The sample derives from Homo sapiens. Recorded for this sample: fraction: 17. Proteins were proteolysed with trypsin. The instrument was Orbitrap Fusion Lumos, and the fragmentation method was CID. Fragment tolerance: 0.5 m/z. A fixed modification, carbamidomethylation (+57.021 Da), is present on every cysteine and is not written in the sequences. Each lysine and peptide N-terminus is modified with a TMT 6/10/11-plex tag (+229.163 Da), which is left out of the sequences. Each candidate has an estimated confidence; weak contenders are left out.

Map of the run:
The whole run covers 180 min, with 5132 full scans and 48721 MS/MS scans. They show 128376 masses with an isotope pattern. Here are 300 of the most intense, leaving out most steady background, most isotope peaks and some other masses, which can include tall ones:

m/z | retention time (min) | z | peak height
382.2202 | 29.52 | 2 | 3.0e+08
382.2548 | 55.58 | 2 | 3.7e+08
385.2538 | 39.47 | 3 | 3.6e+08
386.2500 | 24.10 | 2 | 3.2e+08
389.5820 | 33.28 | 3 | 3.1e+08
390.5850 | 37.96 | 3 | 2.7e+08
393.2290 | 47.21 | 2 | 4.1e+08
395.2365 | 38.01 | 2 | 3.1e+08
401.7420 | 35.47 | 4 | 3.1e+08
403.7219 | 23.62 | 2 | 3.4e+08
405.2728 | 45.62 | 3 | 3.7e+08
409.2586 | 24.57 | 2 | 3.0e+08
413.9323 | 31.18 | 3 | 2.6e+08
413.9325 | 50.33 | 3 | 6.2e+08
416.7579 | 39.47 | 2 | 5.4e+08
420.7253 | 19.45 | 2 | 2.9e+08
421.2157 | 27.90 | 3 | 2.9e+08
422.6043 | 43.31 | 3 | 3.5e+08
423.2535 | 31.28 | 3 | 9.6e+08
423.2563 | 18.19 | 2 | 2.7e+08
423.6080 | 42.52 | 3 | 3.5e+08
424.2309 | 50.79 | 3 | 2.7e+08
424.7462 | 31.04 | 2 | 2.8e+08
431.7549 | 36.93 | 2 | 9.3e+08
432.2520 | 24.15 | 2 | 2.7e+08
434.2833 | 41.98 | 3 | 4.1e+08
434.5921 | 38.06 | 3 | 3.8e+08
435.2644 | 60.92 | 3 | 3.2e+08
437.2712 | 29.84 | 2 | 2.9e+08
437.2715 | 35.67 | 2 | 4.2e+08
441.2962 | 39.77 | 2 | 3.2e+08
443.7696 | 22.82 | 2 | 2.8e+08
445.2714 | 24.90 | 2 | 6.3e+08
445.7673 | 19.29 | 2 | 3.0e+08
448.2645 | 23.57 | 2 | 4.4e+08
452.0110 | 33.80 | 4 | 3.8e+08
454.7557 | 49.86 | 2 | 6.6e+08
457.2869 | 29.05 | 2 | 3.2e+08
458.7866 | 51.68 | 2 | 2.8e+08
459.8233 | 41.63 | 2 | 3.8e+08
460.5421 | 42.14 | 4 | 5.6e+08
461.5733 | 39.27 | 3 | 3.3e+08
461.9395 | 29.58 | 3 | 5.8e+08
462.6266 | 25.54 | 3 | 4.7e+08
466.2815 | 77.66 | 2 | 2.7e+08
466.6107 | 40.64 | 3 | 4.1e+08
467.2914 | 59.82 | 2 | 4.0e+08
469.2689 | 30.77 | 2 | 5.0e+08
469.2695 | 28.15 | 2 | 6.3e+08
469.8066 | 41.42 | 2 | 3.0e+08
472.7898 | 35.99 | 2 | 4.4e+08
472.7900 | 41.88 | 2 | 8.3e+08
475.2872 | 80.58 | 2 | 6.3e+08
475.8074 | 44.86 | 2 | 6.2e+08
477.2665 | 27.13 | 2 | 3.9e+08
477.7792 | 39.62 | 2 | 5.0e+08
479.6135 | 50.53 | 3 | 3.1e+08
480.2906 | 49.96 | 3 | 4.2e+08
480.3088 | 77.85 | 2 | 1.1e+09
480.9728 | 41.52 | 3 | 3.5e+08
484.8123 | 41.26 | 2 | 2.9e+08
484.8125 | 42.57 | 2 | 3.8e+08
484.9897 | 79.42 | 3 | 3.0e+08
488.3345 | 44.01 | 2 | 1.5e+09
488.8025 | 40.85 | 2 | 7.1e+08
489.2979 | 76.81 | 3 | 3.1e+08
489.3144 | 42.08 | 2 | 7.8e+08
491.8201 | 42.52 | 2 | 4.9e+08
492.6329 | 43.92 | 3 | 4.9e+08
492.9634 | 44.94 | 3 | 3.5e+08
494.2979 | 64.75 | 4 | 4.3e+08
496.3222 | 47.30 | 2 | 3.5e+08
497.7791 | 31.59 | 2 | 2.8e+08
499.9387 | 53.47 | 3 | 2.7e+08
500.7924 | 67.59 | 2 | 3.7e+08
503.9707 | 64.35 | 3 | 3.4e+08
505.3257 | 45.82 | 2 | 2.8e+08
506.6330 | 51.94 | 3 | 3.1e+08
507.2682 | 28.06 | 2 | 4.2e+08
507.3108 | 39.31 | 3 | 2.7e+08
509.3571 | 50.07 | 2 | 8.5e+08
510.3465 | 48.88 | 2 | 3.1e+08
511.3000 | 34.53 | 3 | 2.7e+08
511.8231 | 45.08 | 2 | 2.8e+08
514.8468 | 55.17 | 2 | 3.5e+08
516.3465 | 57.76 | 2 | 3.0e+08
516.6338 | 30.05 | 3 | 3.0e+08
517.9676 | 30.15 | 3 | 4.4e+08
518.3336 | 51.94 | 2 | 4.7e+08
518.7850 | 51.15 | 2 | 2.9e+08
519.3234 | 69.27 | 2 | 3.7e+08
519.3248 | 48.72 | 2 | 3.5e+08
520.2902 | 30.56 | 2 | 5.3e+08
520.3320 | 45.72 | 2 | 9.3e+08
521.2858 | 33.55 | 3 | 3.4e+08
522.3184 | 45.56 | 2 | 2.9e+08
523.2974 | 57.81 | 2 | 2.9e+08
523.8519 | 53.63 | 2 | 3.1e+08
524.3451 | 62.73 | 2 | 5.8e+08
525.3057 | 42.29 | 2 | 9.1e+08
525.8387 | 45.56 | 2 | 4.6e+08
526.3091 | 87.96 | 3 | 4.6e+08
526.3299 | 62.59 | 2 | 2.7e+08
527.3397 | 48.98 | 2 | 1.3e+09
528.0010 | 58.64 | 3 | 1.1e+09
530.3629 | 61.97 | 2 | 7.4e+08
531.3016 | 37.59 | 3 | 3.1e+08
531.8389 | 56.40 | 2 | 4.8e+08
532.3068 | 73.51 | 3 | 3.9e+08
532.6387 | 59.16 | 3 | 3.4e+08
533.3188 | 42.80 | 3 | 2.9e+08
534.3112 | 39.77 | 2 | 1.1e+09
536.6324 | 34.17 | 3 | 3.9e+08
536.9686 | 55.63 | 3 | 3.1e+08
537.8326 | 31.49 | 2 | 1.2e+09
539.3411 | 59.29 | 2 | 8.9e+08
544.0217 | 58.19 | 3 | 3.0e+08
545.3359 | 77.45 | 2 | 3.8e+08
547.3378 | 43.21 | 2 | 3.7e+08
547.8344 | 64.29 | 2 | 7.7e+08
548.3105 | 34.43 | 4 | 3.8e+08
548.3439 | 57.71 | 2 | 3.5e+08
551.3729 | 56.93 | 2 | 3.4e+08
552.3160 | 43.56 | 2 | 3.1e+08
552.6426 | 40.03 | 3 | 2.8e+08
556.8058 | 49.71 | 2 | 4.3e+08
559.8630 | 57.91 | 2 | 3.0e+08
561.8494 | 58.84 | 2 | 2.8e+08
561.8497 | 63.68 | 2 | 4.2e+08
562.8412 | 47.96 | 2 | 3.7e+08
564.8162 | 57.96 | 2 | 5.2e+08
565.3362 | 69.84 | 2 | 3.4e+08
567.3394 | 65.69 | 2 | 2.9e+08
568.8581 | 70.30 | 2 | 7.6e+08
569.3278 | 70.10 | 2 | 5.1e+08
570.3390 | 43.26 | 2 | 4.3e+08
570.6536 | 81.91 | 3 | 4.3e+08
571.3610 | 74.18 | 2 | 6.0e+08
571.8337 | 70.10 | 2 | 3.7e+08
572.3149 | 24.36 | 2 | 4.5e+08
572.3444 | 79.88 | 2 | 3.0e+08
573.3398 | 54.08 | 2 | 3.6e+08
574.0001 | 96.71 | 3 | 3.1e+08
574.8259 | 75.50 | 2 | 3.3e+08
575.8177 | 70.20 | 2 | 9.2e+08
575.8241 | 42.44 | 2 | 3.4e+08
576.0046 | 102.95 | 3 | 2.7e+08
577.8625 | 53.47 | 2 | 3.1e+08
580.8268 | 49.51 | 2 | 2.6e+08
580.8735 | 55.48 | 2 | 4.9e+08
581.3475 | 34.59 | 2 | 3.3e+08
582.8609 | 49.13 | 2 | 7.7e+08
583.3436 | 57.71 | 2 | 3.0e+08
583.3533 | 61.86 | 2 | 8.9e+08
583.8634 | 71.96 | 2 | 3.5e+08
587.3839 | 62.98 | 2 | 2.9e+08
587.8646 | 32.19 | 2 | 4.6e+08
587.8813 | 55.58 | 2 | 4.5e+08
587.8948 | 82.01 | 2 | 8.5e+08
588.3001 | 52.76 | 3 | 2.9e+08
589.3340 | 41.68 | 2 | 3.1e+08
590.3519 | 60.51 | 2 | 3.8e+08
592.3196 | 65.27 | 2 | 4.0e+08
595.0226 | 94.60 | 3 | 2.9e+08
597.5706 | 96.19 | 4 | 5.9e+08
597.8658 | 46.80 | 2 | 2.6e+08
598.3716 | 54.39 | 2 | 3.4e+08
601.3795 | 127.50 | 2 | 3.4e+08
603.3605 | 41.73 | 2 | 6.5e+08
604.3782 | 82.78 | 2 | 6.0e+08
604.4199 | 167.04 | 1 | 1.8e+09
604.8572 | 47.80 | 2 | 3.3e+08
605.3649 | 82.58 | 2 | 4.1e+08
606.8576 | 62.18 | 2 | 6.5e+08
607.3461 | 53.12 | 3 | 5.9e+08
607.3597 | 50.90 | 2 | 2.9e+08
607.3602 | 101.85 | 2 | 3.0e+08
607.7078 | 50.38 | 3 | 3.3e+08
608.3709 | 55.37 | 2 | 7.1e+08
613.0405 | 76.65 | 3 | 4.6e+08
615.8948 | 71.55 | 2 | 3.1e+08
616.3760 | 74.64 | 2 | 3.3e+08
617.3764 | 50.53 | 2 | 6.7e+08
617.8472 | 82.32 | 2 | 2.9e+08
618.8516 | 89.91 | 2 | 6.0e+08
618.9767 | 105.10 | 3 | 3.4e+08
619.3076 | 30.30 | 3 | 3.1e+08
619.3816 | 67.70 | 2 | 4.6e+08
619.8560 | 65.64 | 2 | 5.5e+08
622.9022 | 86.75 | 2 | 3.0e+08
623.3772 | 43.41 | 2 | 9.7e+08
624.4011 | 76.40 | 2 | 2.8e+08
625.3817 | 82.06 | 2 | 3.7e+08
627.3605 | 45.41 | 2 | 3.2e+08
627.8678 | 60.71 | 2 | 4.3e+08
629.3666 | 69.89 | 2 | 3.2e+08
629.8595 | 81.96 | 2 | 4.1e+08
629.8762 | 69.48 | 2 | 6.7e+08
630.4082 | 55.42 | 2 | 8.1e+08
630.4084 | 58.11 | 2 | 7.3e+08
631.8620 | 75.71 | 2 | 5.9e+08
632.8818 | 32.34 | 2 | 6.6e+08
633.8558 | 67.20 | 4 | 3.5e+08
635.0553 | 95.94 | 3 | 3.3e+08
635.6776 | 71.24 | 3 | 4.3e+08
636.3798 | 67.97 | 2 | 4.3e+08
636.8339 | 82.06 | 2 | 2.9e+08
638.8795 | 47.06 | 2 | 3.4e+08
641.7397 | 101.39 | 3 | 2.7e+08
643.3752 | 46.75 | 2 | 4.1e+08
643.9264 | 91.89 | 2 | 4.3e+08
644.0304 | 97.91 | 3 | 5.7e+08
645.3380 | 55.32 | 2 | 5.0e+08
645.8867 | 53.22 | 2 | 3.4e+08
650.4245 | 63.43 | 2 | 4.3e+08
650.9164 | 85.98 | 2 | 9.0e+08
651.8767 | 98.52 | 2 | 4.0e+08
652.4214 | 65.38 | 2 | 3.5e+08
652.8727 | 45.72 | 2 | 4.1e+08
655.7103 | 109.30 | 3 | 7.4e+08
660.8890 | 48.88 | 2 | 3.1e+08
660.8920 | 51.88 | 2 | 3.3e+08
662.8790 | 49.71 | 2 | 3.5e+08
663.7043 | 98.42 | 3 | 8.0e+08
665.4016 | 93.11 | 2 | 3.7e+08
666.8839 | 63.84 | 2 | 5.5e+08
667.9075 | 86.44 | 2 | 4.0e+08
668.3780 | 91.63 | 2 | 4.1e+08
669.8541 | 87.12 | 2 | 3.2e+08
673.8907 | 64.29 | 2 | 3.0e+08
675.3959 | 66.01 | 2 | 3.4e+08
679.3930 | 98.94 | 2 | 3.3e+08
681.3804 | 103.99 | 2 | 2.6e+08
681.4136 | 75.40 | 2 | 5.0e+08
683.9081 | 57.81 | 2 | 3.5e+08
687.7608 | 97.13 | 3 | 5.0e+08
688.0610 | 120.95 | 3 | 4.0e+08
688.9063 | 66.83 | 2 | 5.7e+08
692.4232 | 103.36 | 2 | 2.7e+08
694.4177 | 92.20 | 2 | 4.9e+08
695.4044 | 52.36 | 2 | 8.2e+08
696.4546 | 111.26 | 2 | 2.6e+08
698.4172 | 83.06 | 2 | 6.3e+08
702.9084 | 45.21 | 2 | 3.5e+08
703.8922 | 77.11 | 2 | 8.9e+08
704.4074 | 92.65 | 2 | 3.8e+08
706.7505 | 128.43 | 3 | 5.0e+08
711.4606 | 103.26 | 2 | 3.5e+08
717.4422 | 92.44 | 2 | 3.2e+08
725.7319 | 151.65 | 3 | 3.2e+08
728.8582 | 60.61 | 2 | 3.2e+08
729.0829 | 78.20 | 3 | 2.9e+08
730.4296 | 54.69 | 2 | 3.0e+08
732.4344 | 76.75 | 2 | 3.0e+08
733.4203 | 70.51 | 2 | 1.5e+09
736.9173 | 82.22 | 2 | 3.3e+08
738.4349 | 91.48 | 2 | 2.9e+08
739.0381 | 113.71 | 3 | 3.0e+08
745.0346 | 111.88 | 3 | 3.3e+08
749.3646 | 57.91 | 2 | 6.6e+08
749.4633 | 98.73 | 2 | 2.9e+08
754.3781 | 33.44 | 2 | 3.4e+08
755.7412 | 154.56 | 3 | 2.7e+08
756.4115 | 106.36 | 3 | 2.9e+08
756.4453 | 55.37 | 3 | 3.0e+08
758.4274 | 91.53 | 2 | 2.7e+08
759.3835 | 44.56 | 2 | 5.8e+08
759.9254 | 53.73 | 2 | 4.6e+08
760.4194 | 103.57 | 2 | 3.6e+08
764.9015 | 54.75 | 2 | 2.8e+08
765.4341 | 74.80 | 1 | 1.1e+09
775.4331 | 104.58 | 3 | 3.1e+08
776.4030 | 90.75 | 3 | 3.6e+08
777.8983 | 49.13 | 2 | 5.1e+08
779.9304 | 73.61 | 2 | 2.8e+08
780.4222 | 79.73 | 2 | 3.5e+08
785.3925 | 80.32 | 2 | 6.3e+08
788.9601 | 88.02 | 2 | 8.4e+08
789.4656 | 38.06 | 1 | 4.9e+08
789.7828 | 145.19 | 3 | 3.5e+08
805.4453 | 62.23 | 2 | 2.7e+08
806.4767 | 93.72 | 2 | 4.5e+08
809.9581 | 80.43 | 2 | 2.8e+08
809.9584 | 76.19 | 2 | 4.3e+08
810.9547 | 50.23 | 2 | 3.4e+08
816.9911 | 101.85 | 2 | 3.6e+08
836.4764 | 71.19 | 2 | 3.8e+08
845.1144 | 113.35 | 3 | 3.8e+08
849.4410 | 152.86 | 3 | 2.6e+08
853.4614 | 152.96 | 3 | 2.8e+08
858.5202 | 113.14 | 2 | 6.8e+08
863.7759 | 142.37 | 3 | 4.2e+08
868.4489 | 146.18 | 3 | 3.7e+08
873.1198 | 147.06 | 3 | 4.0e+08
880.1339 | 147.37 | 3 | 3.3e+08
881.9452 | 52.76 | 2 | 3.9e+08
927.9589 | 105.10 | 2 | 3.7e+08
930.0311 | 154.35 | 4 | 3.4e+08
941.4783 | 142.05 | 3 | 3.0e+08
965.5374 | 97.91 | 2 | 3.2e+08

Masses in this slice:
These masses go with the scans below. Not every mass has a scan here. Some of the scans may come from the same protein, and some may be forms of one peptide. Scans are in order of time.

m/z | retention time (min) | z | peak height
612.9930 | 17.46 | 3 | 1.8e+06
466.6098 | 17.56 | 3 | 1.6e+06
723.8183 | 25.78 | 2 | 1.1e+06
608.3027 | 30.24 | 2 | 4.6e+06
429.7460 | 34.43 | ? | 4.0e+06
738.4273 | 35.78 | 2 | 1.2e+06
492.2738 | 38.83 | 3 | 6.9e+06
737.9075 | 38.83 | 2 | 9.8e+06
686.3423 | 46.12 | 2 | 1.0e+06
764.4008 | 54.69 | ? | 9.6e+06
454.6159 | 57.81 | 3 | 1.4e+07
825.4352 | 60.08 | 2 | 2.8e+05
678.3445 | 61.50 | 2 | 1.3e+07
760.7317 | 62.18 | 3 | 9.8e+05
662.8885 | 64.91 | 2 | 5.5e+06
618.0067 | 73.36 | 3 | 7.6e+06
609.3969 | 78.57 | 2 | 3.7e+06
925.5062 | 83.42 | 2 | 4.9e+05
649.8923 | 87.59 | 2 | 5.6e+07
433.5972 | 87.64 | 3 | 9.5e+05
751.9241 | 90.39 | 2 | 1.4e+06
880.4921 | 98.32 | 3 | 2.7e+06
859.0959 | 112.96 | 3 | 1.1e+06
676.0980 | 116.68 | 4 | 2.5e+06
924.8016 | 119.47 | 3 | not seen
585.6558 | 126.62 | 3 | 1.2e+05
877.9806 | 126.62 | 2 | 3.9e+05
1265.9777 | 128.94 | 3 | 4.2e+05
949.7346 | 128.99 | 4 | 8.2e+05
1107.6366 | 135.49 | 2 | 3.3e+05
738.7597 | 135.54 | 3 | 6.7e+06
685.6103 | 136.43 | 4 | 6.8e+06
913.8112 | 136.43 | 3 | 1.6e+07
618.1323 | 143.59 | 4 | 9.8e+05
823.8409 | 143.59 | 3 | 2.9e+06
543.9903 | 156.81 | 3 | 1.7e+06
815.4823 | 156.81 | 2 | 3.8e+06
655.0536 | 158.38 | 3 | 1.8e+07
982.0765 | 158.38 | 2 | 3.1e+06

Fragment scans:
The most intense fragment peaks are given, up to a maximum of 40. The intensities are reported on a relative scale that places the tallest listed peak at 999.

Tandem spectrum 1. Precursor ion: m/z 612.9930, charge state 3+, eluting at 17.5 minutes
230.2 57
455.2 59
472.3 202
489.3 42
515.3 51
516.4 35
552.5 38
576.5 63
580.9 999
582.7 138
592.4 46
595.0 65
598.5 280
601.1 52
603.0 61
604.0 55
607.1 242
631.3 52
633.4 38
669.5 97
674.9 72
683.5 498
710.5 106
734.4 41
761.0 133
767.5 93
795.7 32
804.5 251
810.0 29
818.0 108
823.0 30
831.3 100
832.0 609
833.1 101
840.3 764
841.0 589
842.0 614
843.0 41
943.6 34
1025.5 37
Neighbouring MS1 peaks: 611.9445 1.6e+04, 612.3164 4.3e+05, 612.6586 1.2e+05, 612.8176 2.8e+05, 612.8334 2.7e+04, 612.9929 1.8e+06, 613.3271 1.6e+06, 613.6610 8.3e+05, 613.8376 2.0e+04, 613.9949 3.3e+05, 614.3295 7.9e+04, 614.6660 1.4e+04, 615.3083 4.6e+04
Interpreted peaks: 455.2 y4-NH3, 472.3 y4 or y7++, 489.3 b3, 552.5 y8++, 603.0 y9++, 607.1 precursor-H2O+++, 631.3 y10++, 633.4 b5, 683.5 b10++, 710.5 y12++, 734.4 b6, 761.0 y13++, 767.5 b12++, 823.0 b13-H2O++, 832.0 b13++, 943.6 y7
Interpretation: STASGTCGGKPAER
Certainty: 99%
Protein: Protein Bop (RTL10, Q7L3V2)

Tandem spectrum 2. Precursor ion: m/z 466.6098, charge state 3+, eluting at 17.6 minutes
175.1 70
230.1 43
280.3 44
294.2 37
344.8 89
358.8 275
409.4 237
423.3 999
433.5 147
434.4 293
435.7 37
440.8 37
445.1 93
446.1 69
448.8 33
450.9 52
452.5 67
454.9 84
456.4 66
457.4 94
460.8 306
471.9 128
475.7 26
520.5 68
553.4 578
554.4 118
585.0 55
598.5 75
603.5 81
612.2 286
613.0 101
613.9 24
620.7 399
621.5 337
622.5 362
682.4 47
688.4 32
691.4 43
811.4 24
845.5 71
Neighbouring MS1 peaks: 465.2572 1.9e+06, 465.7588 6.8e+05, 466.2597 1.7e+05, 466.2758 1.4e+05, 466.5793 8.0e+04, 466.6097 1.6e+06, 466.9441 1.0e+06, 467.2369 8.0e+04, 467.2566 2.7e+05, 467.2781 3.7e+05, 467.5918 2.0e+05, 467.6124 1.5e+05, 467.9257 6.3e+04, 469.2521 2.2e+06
Interpreted peaks: 175.1 y1, 294.2 b1++, 358.8 b2++, 423.3 b3++, 456.4 y4, 460.8 precursor-H2O+++, 471.9 b4++, 520.5 b5++, 553.4 y5, 554.4 y5 M+1, 603.5 b7-H2O++, 612.2 b7++, 682.4 y6, 688.4 a2, 811.4 y7, 845.5 b3
Interpretation: KEEPPPSR
Certainty: 99%
Protein: Arf-GAP with Rho-GAP domain, ANK repeat and PH domain-containing protein 1 (ARAP1, Q96P48)

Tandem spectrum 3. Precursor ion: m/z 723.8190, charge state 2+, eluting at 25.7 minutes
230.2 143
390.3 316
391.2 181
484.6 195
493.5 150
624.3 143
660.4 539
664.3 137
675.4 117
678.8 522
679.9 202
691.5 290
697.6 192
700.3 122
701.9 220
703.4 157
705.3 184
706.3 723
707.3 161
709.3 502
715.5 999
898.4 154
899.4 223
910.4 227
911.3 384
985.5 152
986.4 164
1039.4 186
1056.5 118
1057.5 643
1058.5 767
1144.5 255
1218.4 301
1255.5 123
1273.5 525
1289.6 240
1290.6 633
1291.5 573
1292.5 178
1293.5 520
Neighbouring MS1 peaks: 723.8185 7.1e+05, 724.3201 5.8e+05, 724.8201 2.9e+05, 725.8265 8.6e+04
Interpreted peaks: 390.3 b1, 624.3 b3, 898.4 b5, 910.4 y8, 985.5 b6, 1039.4 b7-NH3 or y9-H2O, 1056.5 b7, 1057.5 y9, 1255.5 b9-NH3
Interpretation: CFSCNSASER
Certainty: 99%
Protein: Ras GTPase-activating protein nGAP (RASAL2, Q9UJF2)

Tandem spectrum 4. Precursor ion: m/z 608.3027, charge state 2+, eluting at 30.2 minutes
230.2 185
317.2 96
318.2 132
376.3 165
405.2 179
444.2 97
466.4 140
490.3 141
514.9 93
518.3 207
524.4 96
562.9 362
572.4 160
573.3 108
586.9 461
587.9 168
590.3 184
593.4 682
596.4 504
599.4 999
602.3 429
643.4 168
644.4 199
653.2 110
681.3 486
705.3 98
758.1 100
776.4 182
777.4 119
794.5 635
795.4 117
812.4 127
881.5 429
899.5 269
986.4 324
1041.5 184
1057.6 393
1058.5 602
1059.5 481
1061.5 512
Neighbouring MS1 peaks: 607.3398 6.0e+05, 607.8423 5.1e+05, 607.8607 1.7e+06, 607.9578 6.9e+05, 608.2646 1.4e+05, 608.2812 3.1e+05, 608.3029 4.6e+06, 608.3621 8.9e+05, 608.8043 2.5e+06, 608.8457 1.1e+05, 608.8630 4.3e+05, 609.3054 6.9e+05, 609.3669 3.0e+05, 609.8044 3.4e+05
Interpreted peaks: 317.2 b1, 318.2 y2-NH3, 376.3 a2, 405.2 y3-NH3, 490.3 a3, 518.3 b3, 599.4 precursor-H2O++, 681.3 b4, 776.4 b5-H2O, 794.5 b5, 812.4 y6, 881.5 b6, 899.5 y7, 1041.5 b7
Interpretation: SSNYLSCR
Certainty: 99%
Protein: Probable helicase senataxin (SETX, Q7Z333)

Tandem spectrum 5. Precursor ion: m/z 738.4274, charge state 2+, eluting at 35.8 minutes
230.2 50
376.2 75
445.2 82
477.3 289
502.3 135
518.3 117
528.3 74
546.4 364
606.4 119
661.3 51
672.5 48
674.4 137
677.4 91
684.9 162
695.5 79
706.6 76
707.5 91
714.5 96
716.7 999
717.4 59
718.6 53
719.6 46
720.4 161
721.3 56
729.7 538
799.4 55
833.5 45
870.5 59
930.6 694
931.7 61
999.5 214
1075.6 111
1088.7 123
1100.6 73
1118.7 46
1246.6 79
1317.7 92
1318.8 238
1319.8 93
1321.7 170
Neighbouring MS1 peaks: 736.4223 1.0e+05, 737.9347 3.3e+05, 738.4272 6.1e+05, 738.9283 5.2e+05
Interpreted peaks: 376.2 y1, 445.2 b3, 477.3 y2, 518.3 a4, 528.3 b4-H2O, 546.4 b4, 606.4 y3, 677.4 y4, 714.5 a6, 717.4 y5-NH3, 729.7 precursor-H2O++, 799.4 b7, 833.5 y6, 870.5 b8, 930.6 y7, 931.7 y7 M+1, 999.5 b9, 1088.7 y9, 1100.6 b10
Interpretation: GTGTPVGAETK
Certainty: 99%
Protein: Zinc finger protein 276 (ZNF276, Q8N554)

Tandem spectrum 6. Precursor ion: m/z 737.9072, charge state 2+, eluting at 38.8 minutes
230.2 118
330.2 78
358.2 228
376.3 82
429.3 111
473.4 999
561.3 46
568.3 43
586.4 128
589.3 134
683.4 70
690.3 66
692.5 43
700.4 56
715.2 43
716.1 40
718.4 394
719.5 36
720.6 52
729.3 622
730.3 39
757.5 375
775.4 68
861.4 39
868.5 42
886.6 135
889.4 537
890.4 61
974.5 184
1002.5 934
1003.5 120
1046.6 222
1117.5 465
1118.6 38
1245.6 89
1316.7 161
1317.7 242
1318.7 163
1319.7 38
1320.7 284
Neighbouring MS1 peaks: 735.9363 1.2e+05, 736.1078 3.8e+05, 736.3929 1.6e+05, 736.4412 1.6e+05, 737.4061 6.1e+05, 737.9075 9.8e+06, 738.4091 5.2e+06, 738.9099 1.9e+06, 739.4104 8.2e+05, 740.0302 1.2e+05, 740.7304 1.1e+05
Interpreted peaks: 330.2 a1, 358.2 b1, 376.3 y1, 429.3 b2, 473.4 y2, 561.3 a3, 568.3 y3-H2O, 586.4 y3, 589.3 b3, 683.4 y4-NH3, 690.3 a4, 718.4 b4, 719.5 b4 M+1, 729.3 precursor-H2O++, 757.5 y5, 775.4 b5, 861.4 a6, 868.5 y6-H2O, 886.6 y6, 889.4 b6, 890.4 b6 M+1, 974.5 a7, 1002.5 b7, 1003.5 b7 M+1, 1046.6 y7, 1117.5 y8, 1118.6 y8 M+1
Interpretation: QACEGNLPK
Certainty: 99%
Protein: Anaphase-promoting complex subunit 1 (ANAPC1, Q9H1A4)

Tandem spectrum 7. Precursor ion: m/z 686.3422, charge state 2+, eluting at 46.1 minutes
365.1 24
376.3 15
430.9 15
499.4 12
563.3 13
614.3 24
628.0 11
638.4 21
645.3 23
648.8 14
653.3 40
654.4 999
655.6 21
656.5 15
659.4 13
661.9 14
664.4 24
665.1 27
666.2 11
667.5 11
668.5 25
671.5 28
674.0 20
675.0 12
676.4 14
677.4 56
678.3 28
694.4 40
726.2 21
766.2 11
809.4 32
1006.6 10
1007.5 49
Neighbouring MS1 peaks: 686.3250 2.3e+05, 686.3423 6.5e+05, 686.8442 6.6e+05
Interpreted peaks: 694.4 y6, 809.4 y7
Interpretation: AM[+15.9949]DDYSVIGR
Certainty: 60%
Protein: Selenocysteine-specific elongation factor (EEFSEC, P57772), if the peptide is right

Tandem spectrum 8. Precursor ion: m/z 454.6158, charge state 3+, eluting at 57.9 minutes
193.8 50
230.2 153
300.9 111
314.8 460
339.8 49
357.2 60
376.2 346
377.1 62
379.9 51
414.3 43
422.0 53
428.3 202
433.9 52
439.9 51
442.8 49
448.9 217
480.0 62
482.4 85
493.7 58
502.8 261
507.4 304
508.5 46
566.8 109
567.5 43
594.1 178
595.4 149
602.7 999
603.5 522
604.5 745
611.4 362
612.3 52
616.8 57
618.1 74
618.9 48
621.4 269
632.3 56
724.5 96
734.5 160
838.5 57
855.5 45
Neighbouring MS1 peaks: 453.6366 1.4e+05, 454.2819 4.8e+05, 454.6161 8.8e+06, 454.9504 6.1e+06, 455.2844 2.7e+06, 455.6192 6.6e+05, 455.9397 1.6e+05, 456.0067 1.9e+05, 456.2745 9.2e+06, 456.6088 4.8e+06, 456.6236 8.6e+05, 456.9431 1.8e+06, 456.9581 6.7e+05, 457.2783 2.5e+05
Interpreted peaks: 193.8 b1++, 314.8 b3++, 376.2 y1, 377.1 y1 M+1, 428.3 b5++, 448.9 precursor-H2O+++, 482.4 b2-NH3, 493.7 b6++, 507.4 y2, 508.5 y2 M+1, 611.4 b3-NH3, 612.3 b3-NH3 M+1, 621.4 y3, 724.5 b4-NH3, 734.5 y4, 838.5 b5-NH3, 855.5 b5
Interpretation: RLEINMK
Certainty: 99%
Protein: Mixed lineage kinase domain-like protein (MLKL, Q8NB16)

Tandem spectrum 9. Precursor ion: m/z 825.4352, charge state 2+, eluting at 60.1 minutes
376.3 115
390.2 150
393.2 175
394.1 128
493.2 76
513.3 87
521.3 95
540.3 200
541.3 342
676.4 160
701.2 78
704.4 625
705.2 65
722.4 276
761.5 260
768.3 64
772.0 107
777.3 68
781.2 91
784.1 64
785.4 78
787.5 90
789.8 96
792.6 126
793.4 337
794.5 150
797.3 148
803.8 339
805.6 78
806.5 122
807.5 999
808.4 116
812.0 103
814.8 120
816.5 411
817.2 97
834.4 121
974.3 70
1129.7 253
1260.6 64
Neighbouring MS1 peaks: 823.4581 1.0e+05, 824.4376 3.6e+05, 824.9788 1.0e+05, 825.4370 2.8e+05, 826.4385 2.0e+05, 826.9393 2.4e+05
Interpreted peaks: 376.3 y1, 390.2 b1, 493.2 a2, 521.3 b2, 834.4 b5, 1129.7 y8, 1260.6 y9
Interpretation: CMPSEPETIK
Certainty: 99%
Protein: Probable helicase senataxin (SETX, Q7Z333)

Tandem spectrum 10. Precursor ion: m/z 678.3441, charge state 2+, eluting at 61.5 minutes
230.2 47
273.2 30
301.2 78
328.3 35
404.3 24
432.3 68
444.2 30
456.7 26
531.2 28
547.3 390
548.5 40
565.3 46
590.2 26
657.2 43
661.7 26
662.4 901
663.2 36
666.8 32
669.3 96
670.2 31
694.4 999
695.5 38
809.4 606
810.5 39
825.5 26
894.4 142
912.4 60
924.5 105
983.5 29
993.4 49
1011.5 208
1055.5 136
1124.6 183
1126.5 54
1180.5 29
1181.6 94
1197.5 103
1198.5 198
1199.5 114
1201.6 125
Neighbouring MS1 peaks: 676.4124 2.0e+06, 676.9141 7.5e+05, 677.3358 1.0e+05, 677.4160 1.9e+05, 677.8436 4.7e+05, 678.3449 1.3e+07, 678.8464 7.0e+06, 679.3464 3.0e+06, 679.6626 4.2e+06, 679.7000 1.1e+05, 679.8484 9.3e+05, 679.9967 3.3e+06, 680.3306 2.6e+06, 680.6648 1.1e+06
Interpreted peaks: 273.2 a1, 301.2 b1, 328.3 y3-NH3, 404.3 a2, 432.3 b2, 444.2 y4, 547.3 b3, 548.5 b3 M+1, 662.4 b4, 663.2 b4 M+1, 669.3 precursor-H2O++, 694.4 y6, 695.5 y6 M+1, 809.4 y7, 810.5 y7 M+1, 825.5 b5, 894.4 b6-H2O, 912.4 b6, 924.5 y8, 983.5 a7, 993.4 b7-H2O, 1011.5 b7, 1055.5 y9, 1124.6 b8, 1181.6 b9
Interpretation: AMDDYSVIGR
Certainty: 99%
Protein: Selenocysteine-specific elongation factor (EEFSEC, P57772)

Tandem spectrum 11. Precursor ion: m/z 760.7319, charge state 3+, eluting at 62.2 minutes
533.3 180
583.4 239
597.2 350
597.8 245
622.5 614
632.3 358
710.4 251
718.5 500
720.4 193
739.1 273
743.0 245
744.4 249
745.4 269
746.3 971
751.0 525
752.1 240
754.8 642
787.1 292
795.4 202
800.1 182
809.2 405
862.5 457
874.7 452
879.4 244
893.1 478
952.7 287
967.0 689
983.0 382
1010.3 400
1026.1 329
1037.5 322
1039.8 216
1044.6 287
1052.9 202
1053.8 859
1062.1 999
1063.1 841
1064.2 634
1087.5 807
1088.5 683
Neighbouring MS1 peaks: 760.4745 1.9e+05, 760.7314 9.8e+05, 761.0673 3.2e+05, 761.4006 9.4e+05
Interpreted peaks: 533.3 b3, 583.4 y15+++, 622.5 y11++, 632.3 b4, 745.4 b5, 754.8 precursor-H2O+++, 800.1 b12-H2O++, 809.2 b12++, 862.5 y8, 874.7 y15++, 893.1 b14++, 967.0 b15++, 983.0 y17++, 1010.3 b16++, 1037.5 b7, 1044.6 b17-H2O++, 1053.8 b17++, 1087.5 y10, 1088.5 y10 M+1
Interpretation: SSEVLYERPQPTPAFSSR
Certainty: 99%
Protein: Coiled-coil domain-containing protein 120 (CCDC120, Q96HB5)

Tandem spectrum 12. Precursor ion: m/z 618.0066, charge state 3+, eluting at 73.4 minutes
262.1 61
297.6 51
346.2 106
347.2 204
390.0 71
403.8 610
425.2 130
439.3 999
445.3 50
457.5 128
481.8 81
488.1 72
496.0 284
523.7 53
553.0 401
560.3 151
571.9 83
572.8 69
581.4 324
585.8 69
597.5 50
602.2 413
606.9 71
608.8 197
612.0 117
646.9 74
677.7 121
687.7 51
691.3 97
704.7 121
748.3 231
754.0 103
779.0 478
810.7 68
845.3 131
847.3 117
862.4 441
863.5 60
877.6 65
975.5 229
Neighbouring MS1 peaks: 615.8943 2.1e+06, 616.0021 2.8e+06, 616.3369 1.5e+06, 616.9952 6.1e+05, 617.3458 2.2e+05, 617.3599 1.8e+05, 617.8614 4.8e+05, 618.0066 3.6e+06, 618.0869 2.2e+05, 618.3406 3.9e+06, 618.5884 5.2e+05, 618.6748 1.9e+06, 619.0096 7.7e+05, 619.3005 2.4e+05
Interpreted peaks: 262.1 b3++, 346.2 y3, 347.2 b5++, 403.8 b6++, 439.3 b7++, 445.3 y4, 488.1 y9++, 496.0 b8++, 523.7 y10++, 553.0 b9++, 560.3 y5, 581.4 b10++, 612.0 precursor-H2O+++, 646.9 b11++, 691.3 y6, 704.7 b12++, 748.3 y7, 754.0 b13++, 862.4 y8, 863.5 y8 M+1, 877.6 b7, 975.5 y9
Interpretation: VGHAVLAINGMDVNGR
Certainty: 99%
Protein: Trafficking protein particle complex subunit 4 (TRAPPC4, Q9Y296)

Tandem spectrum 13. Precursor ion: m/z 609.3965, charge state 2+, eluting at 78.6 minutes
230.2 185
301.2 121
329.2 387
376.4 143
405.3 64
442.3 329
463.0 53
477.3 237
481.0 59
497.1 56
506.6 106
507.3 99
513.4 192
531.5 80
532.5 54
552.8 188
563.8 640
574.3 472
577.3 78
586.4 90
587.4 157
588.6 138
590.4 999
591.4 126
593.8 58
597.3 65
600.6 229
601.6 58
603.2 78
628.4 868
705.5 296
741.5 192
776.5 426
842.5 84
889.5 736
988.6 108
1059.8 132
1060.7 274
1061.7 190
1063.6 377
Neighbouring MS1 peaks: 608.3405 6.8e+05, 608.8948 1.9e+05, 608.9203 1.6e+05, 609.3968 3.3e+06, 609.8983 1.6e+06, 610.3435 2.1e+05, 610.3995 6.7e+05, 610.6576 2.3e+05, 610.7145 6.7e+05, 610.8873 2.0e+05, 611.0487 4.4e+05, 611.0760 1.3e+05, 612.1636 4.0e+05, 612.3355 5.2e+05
Interpreted peaks: 301.2 a1, 329.2 b1, 376.4 y1, 442.3 b2, 477.3 y2, 513.4 b3, 590.4 y3, 591.4 y3 M+1, 600.6 precursor-H2O++, 628.4 b4, 705.5 y4, 741.5 b5, 776.5 y5, 842.5 b6, 889.5 y6
Interpretation: VLADITK
Certainty: 99%
Protein: Ras GTPase-activating protein nGAP (RASAL2, Q9UJF2)

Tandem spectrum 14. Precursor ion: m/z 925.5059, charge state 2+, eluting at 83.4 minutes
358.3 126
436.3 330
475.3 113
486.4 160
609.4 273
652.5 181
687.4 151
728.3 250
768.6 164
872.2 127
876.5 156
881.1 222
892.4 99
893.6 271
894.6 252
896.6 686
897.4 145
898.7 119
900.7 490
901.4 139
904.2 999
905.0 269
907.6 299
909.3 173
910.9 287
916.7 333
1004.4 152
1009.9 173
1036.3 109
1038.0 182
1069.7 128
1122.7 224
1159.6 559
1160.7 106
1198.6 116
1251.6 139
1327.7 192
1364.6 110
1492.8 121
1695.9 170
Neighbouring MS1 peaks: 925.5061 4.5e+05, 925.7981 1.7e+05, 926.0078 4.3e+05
Interpreted peaks: 358.3 b1 or y1-H2O, 486.4 b2, 652.5 y3, 728.3 b4, 876.5 y5-H2O, 894.6 y5, 916.7 precursor-H2O++, 1069.7 b7, 1122.7 y7, 1198.6 b8, 1251.6 y8, 1327.7 b9, 1492.8 y10
Interpretation: QQLENNLEEFK
Certainty: 99%
Protein: Centromere protein F (CENPF, P49454)

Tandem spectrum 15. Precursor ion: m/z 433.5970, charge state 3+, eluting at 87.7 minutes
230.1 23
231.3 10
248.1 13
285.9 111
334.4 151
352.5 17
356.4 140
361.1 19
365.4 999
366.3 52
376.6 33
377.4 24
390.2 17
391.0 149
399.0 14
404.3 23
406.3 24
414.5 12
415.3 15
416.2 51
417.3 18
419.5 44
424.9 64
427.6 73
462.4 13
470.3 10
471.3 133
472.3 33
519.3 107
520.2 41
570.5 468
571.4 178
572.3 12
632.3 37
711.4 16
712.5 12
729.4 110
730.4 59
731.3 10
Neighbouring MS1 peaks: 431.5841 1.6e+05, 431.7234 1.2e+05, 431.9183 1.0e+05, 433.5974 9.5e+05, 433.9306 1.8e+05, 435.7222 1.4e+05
Interpreted peaks: 285.9 b4++, 334.4 b5++, 356.4 y6-H2O++, 365.4 y6++, 391.0 b6++, 419.5 b7++, 427.6 precursor-H2O+++, 471.3 b3, 472.3 b3 M+1, 519.3 y4, 520.2 y4 M+1, 570.5 b4, 571.4 b4 M+1, 632.3 y5, 729.4 y6, 730.4 y6 M+1
Interpretation: AAVVPLGTWR
Certainty: 99%
Protein: 3-beta-hydroxysteroid-Delta(8),Delta(7)-isomerase (EBP, Q15125)

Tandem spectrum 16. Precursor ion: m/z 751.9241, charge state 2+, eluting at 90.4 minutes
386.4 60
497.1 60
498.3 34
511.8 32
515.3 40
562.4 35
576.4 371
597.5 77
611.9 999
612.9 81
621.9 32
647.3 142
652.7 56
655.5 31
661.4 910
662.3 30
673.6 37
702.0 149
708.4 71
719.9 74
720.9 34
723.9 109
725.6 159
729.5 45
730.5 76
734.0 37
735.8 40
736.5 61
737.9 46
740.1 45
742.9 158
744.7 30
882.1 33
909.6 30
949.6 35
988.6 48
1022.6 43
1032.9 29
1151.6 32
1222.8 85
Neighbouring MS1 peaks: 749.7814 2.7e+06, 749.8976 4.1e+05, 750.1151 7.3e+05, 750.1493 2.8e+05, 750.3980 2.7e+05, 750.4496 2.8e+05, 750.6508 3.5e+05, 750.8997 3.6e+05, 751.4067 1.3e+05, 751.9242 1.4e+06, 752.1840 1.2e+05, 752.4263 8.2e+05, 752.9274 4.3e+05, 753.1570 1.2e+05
Interpreted peaks: 386.4 b1, 498.3 b2-NH3, 515.3 b2, 576.4 b8++, 611.9 b9++, 661.4 b10++, 708.4 b4-NH3, 725.6 b4, 742.9 precursor-H2O++, 909.6 b6, 988.6 y9, 1022.6 b7, 1151.6 b8, 1222.8 b9
Interpretation: REPLPSLEAVY
Certainty: 99%
Protein: Syntaxin-binding protein 1 (STXBP1, P61764)

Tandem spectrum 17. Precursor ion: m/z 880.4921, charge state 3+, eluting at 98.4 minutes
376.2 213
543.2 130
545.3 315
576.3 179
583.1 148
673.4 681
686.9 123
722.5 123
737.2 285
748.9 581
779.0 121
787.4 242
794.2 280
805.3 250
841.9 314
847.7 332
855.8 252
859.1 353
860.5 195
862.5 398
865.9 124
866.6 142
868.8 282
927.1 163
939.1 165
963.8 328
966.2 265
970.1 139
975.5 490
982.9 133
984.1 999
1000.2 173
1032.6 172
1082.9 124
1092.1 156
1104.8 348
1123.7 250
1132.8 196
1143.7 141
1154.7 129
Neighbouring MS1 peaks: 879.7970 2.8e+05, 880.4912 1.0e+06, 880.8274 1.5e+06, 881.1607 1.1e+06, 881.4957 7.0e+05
Interpreted peaks: 376.2 y1, 576.3 y3, 673.4 y4, 748.9 b9++, 787.4 y5, 805.3 b10++, 860.5 b4-H2O, 927.1 b12++, 984.1 b13++, 1032.6 b14++, 1082.9 b15++, 1123.7 b16-H2O++, 1132.8 b16++, 1143.7 y8
Interpretation: KGFSEGLW[+3.9949]EIENNPTVK
Certainty: 35%
Protein: Hepatoma-derived growth factor (HDGF, P51858), if the peptide is right

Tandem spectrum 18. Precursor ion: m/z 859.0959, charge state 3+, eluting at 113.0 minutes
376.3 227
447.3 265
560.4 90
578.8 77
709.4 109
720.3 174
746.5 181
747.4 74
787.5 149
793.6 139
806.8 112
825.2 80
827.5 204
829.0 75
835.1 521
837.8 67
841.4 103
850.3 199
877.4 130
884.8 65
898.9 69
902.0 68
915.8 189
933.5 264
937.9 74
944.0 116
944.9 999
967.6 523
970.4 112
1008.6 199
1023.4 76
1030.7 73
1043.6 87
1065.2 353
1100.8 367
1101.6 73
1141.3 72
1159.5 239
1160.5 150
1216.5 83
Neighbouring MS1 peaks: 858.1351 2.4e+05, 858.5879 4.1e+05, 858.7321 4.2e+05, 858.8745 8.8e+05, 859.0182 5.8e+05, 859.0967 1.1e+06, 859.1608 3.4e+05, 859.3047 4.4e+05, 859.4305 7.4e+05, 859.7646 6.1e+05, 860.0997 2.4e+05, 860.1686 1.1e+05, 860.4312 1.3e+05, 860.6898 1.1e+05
Interpreted peaks: 376.3 y1, 447.3 y2, 560.4 y3, 709.4 y12++, 720.3 b12-H2O++, 746.5 y5, 747.4 y5 M+1, 793.6 b13++ or y13-NH3++, 850.3 b14++ or y14++, 877.4 y6, 898.9 y15-H2O++, 915.8 b15++, 944.0 b16++, 1008.6 b17++, 1023.4 y17++, 1065.2 b18++, 1100.8 b19++, 1101.6 y8-NH3, 1159.5 b8, 1160.5 b8 M+1, 1216.5 b9
Interpretation: EATN[+0.9840]DDPWGPSGQLMGEIAK
Certainty: 75%
Protein: Clathrin interactor 1 (CLINT1, Q14677), if the peptide is right

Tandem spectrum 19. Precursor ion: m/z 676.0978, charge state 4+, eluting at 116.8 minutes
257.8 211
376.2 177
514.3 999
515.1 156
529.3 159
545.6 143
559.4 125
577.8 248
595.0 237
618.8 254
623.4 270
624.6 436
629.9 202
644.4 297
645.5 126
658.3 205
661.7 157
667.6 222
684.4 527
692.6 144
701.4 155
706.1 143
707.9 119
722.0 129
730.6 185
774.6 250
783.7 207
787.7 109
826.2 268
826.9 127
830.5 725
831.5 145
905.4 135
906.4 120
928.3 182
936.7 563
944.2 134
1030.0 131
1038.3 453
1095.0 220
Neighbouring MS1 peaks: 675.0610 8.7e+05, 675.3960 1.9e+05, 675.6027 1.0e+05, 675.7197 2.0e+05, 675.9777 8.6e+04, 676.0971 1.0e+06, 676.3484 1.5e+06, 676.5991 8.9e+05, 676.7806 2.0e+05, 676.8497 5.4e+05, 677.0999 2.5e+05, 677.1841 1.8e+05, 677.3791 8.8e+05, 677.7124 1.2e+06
Interpreted peaks: 257.8 y4++, 514.3 y4, 515.1 y4 M+1, 529.3 y9++, 644.4 b4, 645.5 b4 M+1, 684.4 y6, 701.4 b5, 706.1 b11++, 774.6 y13++, 787.7 b12++, 830.5 b6, 831.5 b6 M+1, 936.7 y16++, 944.2 b15++, 1038.3 b17++, 1095.0 b18++
Interpretation: FPAVGEPNIQQYAQNMGLPQNR
Certainty: 90%
Protein: UDP-N-acetylglucosamine--peptide N-acetylglucosaminyltransferase 110 kDa subunit (OGT, O15294)

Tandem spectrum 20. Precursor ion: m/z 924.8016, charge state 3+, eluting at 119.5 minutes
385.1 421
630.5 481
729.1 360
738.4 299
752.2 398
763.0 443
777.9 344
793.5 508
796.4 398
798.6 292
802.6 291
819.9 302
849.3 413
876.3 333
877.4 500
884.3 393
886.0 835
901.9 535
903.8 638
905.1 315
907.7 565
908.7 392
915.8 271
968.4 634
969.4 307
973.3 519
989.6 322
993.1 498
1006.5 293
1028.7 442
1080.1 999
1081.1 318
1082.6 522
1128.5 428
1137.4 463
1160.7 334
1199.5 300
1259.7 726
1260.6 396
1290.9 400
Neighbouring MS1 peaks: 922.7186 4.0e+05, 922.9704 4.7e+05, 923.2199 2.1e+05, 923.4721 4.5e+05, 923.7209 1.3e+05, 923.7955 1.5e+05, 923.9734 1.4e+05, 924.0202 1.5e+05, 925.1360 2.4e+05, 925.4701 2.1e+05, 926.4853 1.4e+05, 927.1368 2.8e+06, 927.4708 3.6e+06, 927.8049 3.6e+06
Interpreted peaks: 385.1 y3, 729.1 y12++, 752.2 b12++, 793.5 b13-H2O++, 802.6 b13++, 968.4 y8, 969.4 y8 M+1, 1082.6 y9, 1137.4 b19++, 1160.7 b9, 1259.7 b10, 1260.6 b10 M+1, 1290.9 b22-H2O++
Interpretation: SGNLLETSEVGWTSNPEELDPIR
Certainty: 90%
Protein: Centrosomal protein of 192 kDa (CEP192, Q8TEP8)

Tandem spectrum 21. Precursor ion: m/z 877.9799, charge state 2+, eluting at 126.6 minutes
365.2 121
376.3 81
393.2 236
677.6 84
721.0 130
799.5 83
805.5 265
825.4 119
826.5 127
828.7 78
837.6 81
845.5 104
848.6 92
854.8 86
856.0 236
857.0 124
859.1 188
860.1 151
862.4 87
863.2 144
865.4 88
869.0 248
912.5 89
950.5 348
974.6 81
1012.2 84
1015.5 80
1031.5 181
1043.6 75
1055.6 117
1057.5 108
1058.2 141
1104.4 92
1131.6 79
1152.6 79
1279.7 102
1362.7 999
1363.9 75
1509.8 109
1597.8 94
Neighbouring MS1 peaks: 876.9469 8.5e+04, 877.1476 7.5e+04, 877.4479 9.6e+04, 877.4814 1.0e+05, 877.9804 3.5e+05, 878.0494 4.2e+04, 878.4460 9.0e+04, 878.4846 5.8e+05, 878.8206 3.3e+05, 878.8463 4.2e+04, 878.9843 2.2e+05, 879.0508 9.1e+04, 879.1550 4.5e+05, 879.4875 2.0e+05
Interpreted peaks: 365.2 a1, 393.2 b1, 805.5 b5, 869.0 precursor-H2O++, 950.5 y8, 1152.6 y10, 1279.7 b9, 1362.7 y12, 1363.9 y12 M+1, 1509.8 b11
Interpretation: YPLSDFTLLTEAR
Certainty: 90%
Protein: Alpha-mannosidase 2x (MAN2A2, P49641)

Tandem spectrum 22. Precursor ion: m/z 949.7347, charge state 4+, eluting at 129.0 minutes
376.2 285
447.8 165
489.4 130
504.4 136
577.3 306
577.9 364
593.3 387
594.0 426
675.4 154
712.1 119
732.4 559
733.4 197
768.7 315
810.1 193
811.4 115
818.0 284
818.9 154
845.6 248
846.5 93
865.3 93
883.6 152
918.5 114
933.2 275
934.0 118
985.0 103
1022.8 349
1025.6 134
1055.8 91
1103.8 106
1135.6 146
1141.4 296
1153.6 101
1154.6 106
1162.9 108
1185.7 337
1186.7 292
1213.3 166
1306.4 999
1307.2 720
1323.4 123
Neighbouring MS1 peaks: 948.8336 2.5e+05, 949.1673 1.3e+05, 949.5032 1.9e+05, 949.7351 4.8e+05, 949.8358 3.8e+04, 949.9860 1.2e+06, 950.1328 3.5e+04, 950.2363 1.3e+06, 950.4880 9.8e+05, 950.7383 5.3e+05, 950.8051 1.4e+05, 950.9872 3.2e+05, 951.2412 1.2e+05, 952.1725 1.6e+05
Interpreted peaks: 376.2 y1, 489.4 y2, 577.3 b8++, 593.3 y9++, 675.4 y4, 712.1 b11++, 732.4 y5, 733.4 y5 M+1, 768.7 b12++, 818.0 b13++, 845.6 y6, 846.5 y6 M+1, 883.6 b14++, 933.2 b15++, 1025.6 b7, 1135.6 b8-H2O, 1153.6 b8, 1162.9 b19++, 1185.7 y9, 1186.7 y9 M+1, 1213.3 b20++, 1306.4 b22++
Interpretation: SHDEITIQPGDIVMVDESQTGEPGWLGGELK
Certainty: 99%
Protein: Isoform 3 of Intersectin-1 (ITSN1, Q15811-3) (or a close relative)

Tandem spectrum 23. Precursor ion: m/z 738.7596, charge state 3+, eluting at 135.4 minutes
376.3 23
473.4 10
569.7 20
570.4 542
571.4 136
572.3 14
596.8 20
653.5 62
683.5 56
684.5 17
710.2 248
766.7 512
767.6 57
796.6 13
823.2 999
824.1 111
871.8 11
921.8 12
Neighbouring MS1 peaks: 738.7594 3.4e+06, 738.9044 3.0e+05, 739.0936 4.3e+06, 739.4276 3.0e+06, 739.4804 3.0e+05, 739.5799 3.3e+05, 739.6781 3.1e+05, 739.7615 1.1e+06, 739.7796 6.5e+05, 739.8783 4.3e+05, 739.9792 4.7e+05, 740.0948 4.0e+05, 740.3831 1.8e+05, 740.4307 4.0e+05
Interpreted peaks: 376.3 y1, 473.4 y2, 570.4 y3, 571.4 y3 M+1, 653.5 b9++, 683.5 y4, 684.5 y4 M+1, 710.2 b10++, 766.7 b11++, 796.6 y5, 823.2 b12++
Interpretation: CCILTEEGLLLIPPK
Certainty: 90%
Protein: Pleckstrin homology-like domain family A member 1 (PHLDA1, Q8WV24)

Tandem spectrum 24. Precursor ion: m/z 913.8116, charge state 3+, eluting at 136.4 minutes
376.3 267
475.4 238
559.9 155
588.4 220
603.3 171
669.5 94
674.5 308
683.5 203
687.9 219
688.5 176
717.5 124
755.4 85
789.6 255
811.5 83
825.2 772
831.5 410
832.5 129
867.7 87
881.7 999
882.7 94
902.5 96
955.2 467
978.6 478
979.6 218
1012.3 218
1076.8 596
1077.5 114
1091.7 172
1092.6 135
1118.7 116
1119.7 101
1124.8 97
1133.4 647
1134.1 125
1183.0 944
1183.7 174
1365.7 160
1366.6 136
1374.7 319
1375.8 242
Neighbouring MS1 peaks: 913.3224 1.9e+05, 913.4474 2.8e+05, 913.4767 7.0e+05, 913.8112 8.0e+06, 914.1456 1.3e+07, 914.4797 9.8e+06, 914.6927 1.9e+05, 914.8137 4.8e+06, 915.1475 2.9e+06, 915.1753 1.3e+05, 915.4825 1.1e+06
Interpreted peaks: 376.3 y1, 475.4 y2, 559.9 b8++, 588.4 y3, 603.3 b9++, 674.5 b10-H2O++, 683.5 b10++, 687.9 y10++, 717.5 y4, 755.4 b5, 789.6 b12++, 811.5 y12++, 825.2 b13++, 831.5 y5, 832.5 y5 M+1, 881.7 b14++, 902.5 b6, 955.2 b15++, 978.6 y6, 979.6 y6 M+1, 1012.3 b16++, 1076.8 b17++, 1091.7 y7, 1092.6 y7 M+1, 1118.7 b8, 1119.7 b8 M+1, 1133.4 b18++, 1183.0 b19++, 1365.7 b10, 1366.6 b10 M+1, 1374.7 y10, 1375.8 y10 M+1
Interpretation: AAHVFFTDSCPDALFNELVK
Certainty: 99%
Protein: Syntaxin-binding protein 1 (STXBP1, P61764)

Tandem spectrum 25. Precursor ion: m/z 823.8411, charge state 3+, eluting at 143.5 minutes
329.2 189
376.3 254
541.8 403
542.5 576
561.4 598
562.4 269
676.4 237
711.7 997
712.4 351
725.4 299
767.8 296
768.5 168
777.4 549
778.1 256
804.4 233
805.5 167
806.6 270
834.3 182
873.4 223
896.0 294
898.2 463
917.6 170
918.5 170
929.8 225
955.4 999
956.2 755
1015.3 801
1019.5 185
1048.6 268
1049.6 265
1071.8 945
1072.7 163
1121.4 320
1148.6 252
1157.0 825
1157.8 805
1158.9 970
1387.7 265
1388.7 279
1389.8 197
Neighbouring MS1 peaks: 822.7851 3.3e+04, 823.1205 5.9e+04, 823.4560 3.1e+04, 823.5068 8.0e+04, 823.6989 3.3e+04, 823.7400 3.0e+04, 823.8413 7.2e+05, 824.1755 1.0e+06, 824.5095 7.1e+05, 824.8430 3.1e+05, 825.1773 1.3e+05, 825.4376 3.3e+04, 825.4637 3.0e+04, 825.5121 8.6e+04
Interpreted peaks: 329.2 b1, 376.3 y1, 541.8 b6++, 561.4 y3, 562.4 y3 M+1, 676.4 y4, 711.7 b9++, 725.4 b5, 768.5 b10-NH3++ or b10-H2O++, 777.4 b10++, 804.4 y5, 873.4 y11++, 917.6 y6, 929.8 y12++, 955.4 b13++, 1019.5 b14++, 1048.6 y7, 1387.7 y10, 1388.7 y10 M+1
Interpretation: VLGLIKPLEMLQDQGK
Certainty: 99%
Protein: Mixed lineage kinase domain-like protein (MLKL, Q8NB16)

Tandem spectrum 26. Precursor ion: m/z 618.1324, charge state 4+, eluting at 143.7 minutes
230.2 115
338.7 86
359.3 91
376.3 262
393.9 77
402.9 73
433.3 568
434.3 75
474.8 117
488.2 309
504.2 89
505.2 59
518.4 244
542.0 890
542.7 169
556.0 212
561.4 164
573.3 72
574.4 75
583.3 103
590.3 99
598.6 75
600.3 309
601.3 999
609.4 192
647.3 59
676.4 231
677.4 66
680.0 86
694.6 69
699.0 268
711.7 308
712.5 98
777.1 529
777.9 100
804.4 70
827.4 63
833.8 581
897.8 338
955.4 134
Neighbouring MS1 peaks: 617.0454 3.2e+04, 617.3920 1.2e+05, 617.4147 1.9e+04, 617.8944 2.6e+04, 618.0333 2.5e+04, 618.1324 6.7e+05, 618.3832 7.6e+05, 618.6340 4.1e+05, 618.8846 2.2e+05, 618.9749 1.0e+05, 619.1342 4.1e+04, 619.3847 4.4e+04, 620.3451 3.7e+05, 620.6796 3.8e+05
Same neutral mass as scan 25, in a different charge state and at about the same time. Shared peaks include that scan's b6++, b9++, b10++, b13++, y1, y3, y4 and y5.
Interpreted peaks: 338.7 y4++, 359.3 y1-NH3, 376.3 y1, 402.9 y5++, 433.3 y2, 434.3 y2 M+1, 542.0 b6++, 561.4 y3, 590.3 b7++, 647.3 b8++, 676.4 y4, 677.4 y4 M+1, 694.6 y10++, 711.7 b9++, 777.1 b10++, 804.4 y5, 833.8 b11++, 897.8 b12++, 955.4 b13++
Interpretation: VLGLIKPLEMLQDQGK
Certainty: 99%
Protein: Mixed lineage kinase domain-like protein (MLKL, Q8NB16)

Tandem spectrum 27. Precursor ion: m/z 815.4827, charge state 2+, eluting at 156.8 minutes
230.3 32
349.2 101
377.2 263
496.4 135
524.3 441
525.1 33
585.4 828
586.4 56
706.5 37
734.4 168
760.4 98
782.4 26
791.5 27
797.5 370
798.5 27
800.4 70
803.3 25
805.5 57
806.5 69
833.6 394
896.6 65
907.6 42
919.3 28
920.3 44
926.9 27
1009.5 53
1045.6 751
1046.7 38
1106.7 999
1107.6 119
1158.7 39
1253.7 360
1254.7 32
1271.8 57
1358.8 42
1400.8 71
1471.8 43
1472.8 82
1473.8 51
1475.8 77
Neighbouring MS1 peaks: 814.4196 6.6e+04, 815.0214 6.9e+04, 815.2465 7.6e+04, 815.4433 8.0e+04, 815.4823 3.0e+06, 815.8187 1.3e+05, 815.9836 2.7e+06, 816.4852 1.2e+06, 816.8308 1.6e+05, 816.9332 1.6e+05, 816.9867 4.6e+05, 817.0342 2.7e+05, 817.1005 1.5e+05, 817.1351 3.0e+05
Interpreted peaks: 349.2 a1, 377.2 b1, 496.4 a2, 524.3 b2, 525.1 b2 M+1, 585.4 y5, 586.4 y5 M+1, 706.5 a4, 734.4 b4, 797.5 y7, 798.5 y7 M+1, 805.5 a5, 806.5 precursor-H2O++, 833.6 b5, 896.6 y8, 1009.5 y9, 1045.6 b7, 1046.7 b7 M+1, 1106.7 y10, 1107.6 y10 M+1, 1158.7 b8, 1253.7 y11, 1254.7 y11 M+1, 1271.8 b9, 1358.8 b10
Interpretation: FFPLVPDLLSPR
Certainty: 99%
Protein: Methyltransferase HEMK2 (HEMK2, Q9Y5N5)

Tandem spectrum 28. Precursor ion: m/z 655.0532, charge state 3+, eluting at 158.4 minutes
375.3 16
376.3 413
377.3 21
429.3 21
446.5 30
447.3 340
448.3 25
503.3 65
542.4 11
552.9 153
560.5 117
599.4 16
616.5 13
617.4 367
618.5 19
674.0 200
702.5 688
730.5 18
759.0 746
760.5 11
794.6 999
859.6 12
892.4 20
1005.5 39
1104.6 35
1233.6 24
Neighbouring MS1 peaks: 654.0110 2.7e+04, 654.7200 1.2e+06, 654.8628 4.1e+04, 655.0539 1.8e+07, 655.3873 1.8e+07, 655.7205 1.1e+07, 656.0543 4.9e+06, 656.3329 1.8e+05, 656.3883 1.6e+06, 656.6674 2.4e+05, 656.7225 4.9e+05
Interpreted peaks: 376.3 y1, 377.3 y1 M+1, 447.3 y2, 448.3 y2 M+1, 503.3 b6++, 542.4 y3-H2O, 552.9 b7++, 560.5 y3, 617.4 y4, 618.5 y4 M+1, 674.0 b9++ or y10++, 702.5 b10++, 730.5 y5, 759.0 b11++, 794.6 b12++, 859.6 y6, 892.4 b5, 1005.5 b6, 1104.6 b7, 1233.6 b8
Interpretation: NICQFLVEIGLAK
Certainty: 99%
Protein: Eukaryotic translation initiation factor 1 (EIF1, P41567)

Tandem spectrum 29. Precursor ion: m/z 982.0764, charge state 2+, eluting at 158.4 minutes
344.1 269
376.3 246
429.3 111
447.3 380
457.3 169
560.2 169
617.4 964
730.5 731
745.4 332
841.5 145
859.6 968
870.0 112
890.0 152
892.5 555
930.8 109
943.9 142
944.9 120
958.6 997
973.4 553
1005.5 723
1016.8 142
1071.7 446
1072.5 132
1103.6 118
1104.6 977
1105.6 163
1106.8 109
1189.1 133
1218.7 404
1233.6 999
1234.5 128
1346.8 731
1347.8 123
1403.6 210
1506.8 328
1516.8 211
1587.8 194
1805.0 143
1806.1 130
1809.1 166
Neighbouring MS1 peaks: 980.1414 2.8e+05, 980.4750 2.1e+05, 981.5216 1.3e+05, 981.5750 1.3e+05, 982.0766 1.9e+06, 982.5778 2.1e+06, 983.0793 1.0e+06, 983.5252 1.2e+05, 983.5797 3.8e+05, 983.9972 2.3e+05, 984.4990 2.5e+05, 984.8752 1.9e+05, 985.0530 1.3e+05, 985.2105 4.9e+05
The same neutral mass as scan 28, at another charge and at about the same time. Recurring here: scan 28's b7, b8, y1, y2, y3, y4, y5 and y6.
Interpreted peaks: 344.1 b1, 376.3 y1, 429.3 a2 or y2-H2O, 447.3 y2, 457.3 b2, 560.2 y3, 617.4 y4, 730.5 y5, 745.4 b4, 841.5 y6-H2O, 859.6 y6, 892.5 b5, 958.6 y7, 973.4 precursor-H2O++, 1005.5 b6, 1071.7 y8, 1072.5 y8 M+1, 1104.6 b7, 1105.6 b7 M+1, 1218.7 y9, 1233.6 b8, 1234.5 b8 M+1, 1346.8 y10, 1347.8 y10 M+1, 1403.6 b10, 1506.8 y11, 1516.8 b11, 1587.8 b12
Interpretation: NICQFLVEIGLAK
Certainty: 99%
Protein: Eukaryotic translation initiation factor 1 (EIF1, P41567)

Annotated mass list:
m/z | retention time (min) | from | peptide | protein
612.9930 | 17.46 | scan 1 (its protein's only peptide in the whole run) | STASGTCGGKPAER | RTL10 (rests on one peptide)
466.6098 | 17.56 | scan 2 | KEEPPPSR | ARAP1
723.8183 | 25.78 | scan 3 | CFSCNSASER | RASAL2
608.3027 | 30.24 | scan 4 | SSNYLSCR | SETX
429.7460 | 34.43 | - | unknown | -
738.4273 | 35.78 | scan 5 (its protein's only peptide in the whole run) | GTGTPVGAETK | ZNF276 (rests on one peptide)
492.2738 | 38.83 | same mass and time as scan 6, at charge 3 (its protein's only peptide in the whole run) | QACEGNLPK | ANAPC1 (rests on one peptide)
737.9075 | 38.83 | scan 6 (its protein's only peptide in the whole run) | QACEGNLPK | ANAPC1 (rests on one peptide)
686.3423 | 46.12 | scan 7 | AM[+15.9949]DDYSVIGR (uncertain) | EEFSEC, if the peptide is right
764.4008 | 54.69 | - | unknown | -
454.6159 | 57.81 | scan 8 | RLEINMK | MLKL
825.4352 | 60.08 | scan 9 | CMPSEPETIK | SETX
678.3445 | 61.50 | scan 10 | AMDDYSVIGR | EEFSEC
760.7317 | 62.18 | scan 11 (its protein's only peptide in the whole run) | SSEVLYERPQPTPAFSSR | CCDC120 (rests on one peptide)
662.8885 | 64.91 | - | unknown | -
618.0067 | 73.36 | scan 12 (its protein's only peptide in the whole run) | VGHAVLAINGMDVNGR | TRAPPC4 (rests on one peptide)
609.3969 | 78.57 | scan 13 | VLADITK | RASAL2
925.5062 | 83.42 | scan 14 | QQLENNLEEFK | CENPF
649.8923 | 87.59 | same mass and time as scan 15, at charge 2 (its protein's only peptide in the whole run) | AAVVPLGTWR | EBP (rests on one peptide)
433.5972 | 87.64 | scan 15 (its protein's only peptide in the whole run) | AAVVPLGTWR | EBP (rests on one peptide)
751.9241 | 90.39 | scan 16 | REPLPSLEAVY | STXBP1
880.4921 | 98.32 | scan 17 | KGFSEGLW[+3.9949]EIENNPTVK (only a guess) | HDGF, if the peptide is right
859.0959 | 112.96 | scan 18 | EATN[+0.9840]DDPWGPSGQLMGEIAK (uncertain) | CLINT1, if the peptide is right
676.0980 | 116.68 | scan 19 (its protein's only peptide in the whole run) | FPAVGEPNIQQYAQNMGLPQNR | OGT (rests on one peptide)
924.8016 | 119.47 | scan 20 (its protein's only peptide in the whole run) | SGNLLETSEVGWTSNPEELDPIR | CEP192 (rests on one peptide)
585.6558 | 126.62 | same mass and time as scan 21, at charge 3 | YPLSDFTLLTEAR | MAN2A2
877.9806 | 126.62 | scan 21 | YPLSDFTLLTEAR | MAN2A2
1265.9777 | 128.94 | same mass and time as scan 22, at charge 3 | SHDEITIQPGDIVMVDESQTGEPGWLGGELK | ITSN1 (or a close relative)
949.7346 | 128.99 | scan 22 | SHDEITIQPGDIVMVDESQTGEPGWLGGELK | ITSN1 (or a close relative)
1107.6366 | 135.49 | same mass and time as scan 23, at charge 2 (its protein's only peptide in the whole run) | CCILTEEGLLLIPPK | PHLDA1 (rests on one peptide)
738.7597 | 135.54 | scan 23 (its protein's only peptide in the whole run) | CCILTEEGLLLIPPK | PHLDA1 (rests on one peptide)
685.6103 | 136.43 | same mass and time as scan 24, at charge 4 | AAHVFFTDSCPDALFNELVK | STXBP1
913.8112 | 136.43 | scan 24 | AAHVFFTDSCPDALFNELVK | STXBP1
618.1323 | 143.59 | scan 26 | VLGLIKPLEMLQDQGK | MLKL
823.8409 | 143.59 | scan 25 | VLGLIKPLEMLQDQGK | MLKL
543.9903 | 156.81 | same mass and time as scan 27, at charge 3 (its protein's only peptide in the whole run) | FFPLVPDLLSPR | HEMK2 (rests on one peptide)
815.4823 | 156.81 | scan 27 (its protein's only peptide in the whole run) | FFPLVPDLLSPR | HEMK2 (rests on one peptide)
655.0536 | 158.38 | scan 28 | NICQFLVEIGLAK | EIF1
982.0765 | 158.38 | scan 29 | NICQFLVEIGLAK | EIF1

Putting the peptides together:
- Scans 3 and 13: 2 peptides of Ras GTPase-activating protein nGAP (RASAL2, Q9UJF2). These scans cover residues 137-146 and 608-614 of its 1139 residues.
- Scans 4 and 9: 2 peptides of Probable helicase senataxin (SETX, Q7Z333). These scans cover residues 1256-1263 and 1416-1425 of its 2677 residues.
- Scans 8, 25 and 26: 2 peptides of Mixed lineage kinase domain-like protein (MLKL, Q8NB16). These scans cover residues 35-50 and 164-170 of its 471 residues.
- Scans 16 and 24: 2 peptides of Syntaxin-binding protein 1 (STXBP1, P61764). These scans cover residues 65-75 and 101-120 of its 594 residues.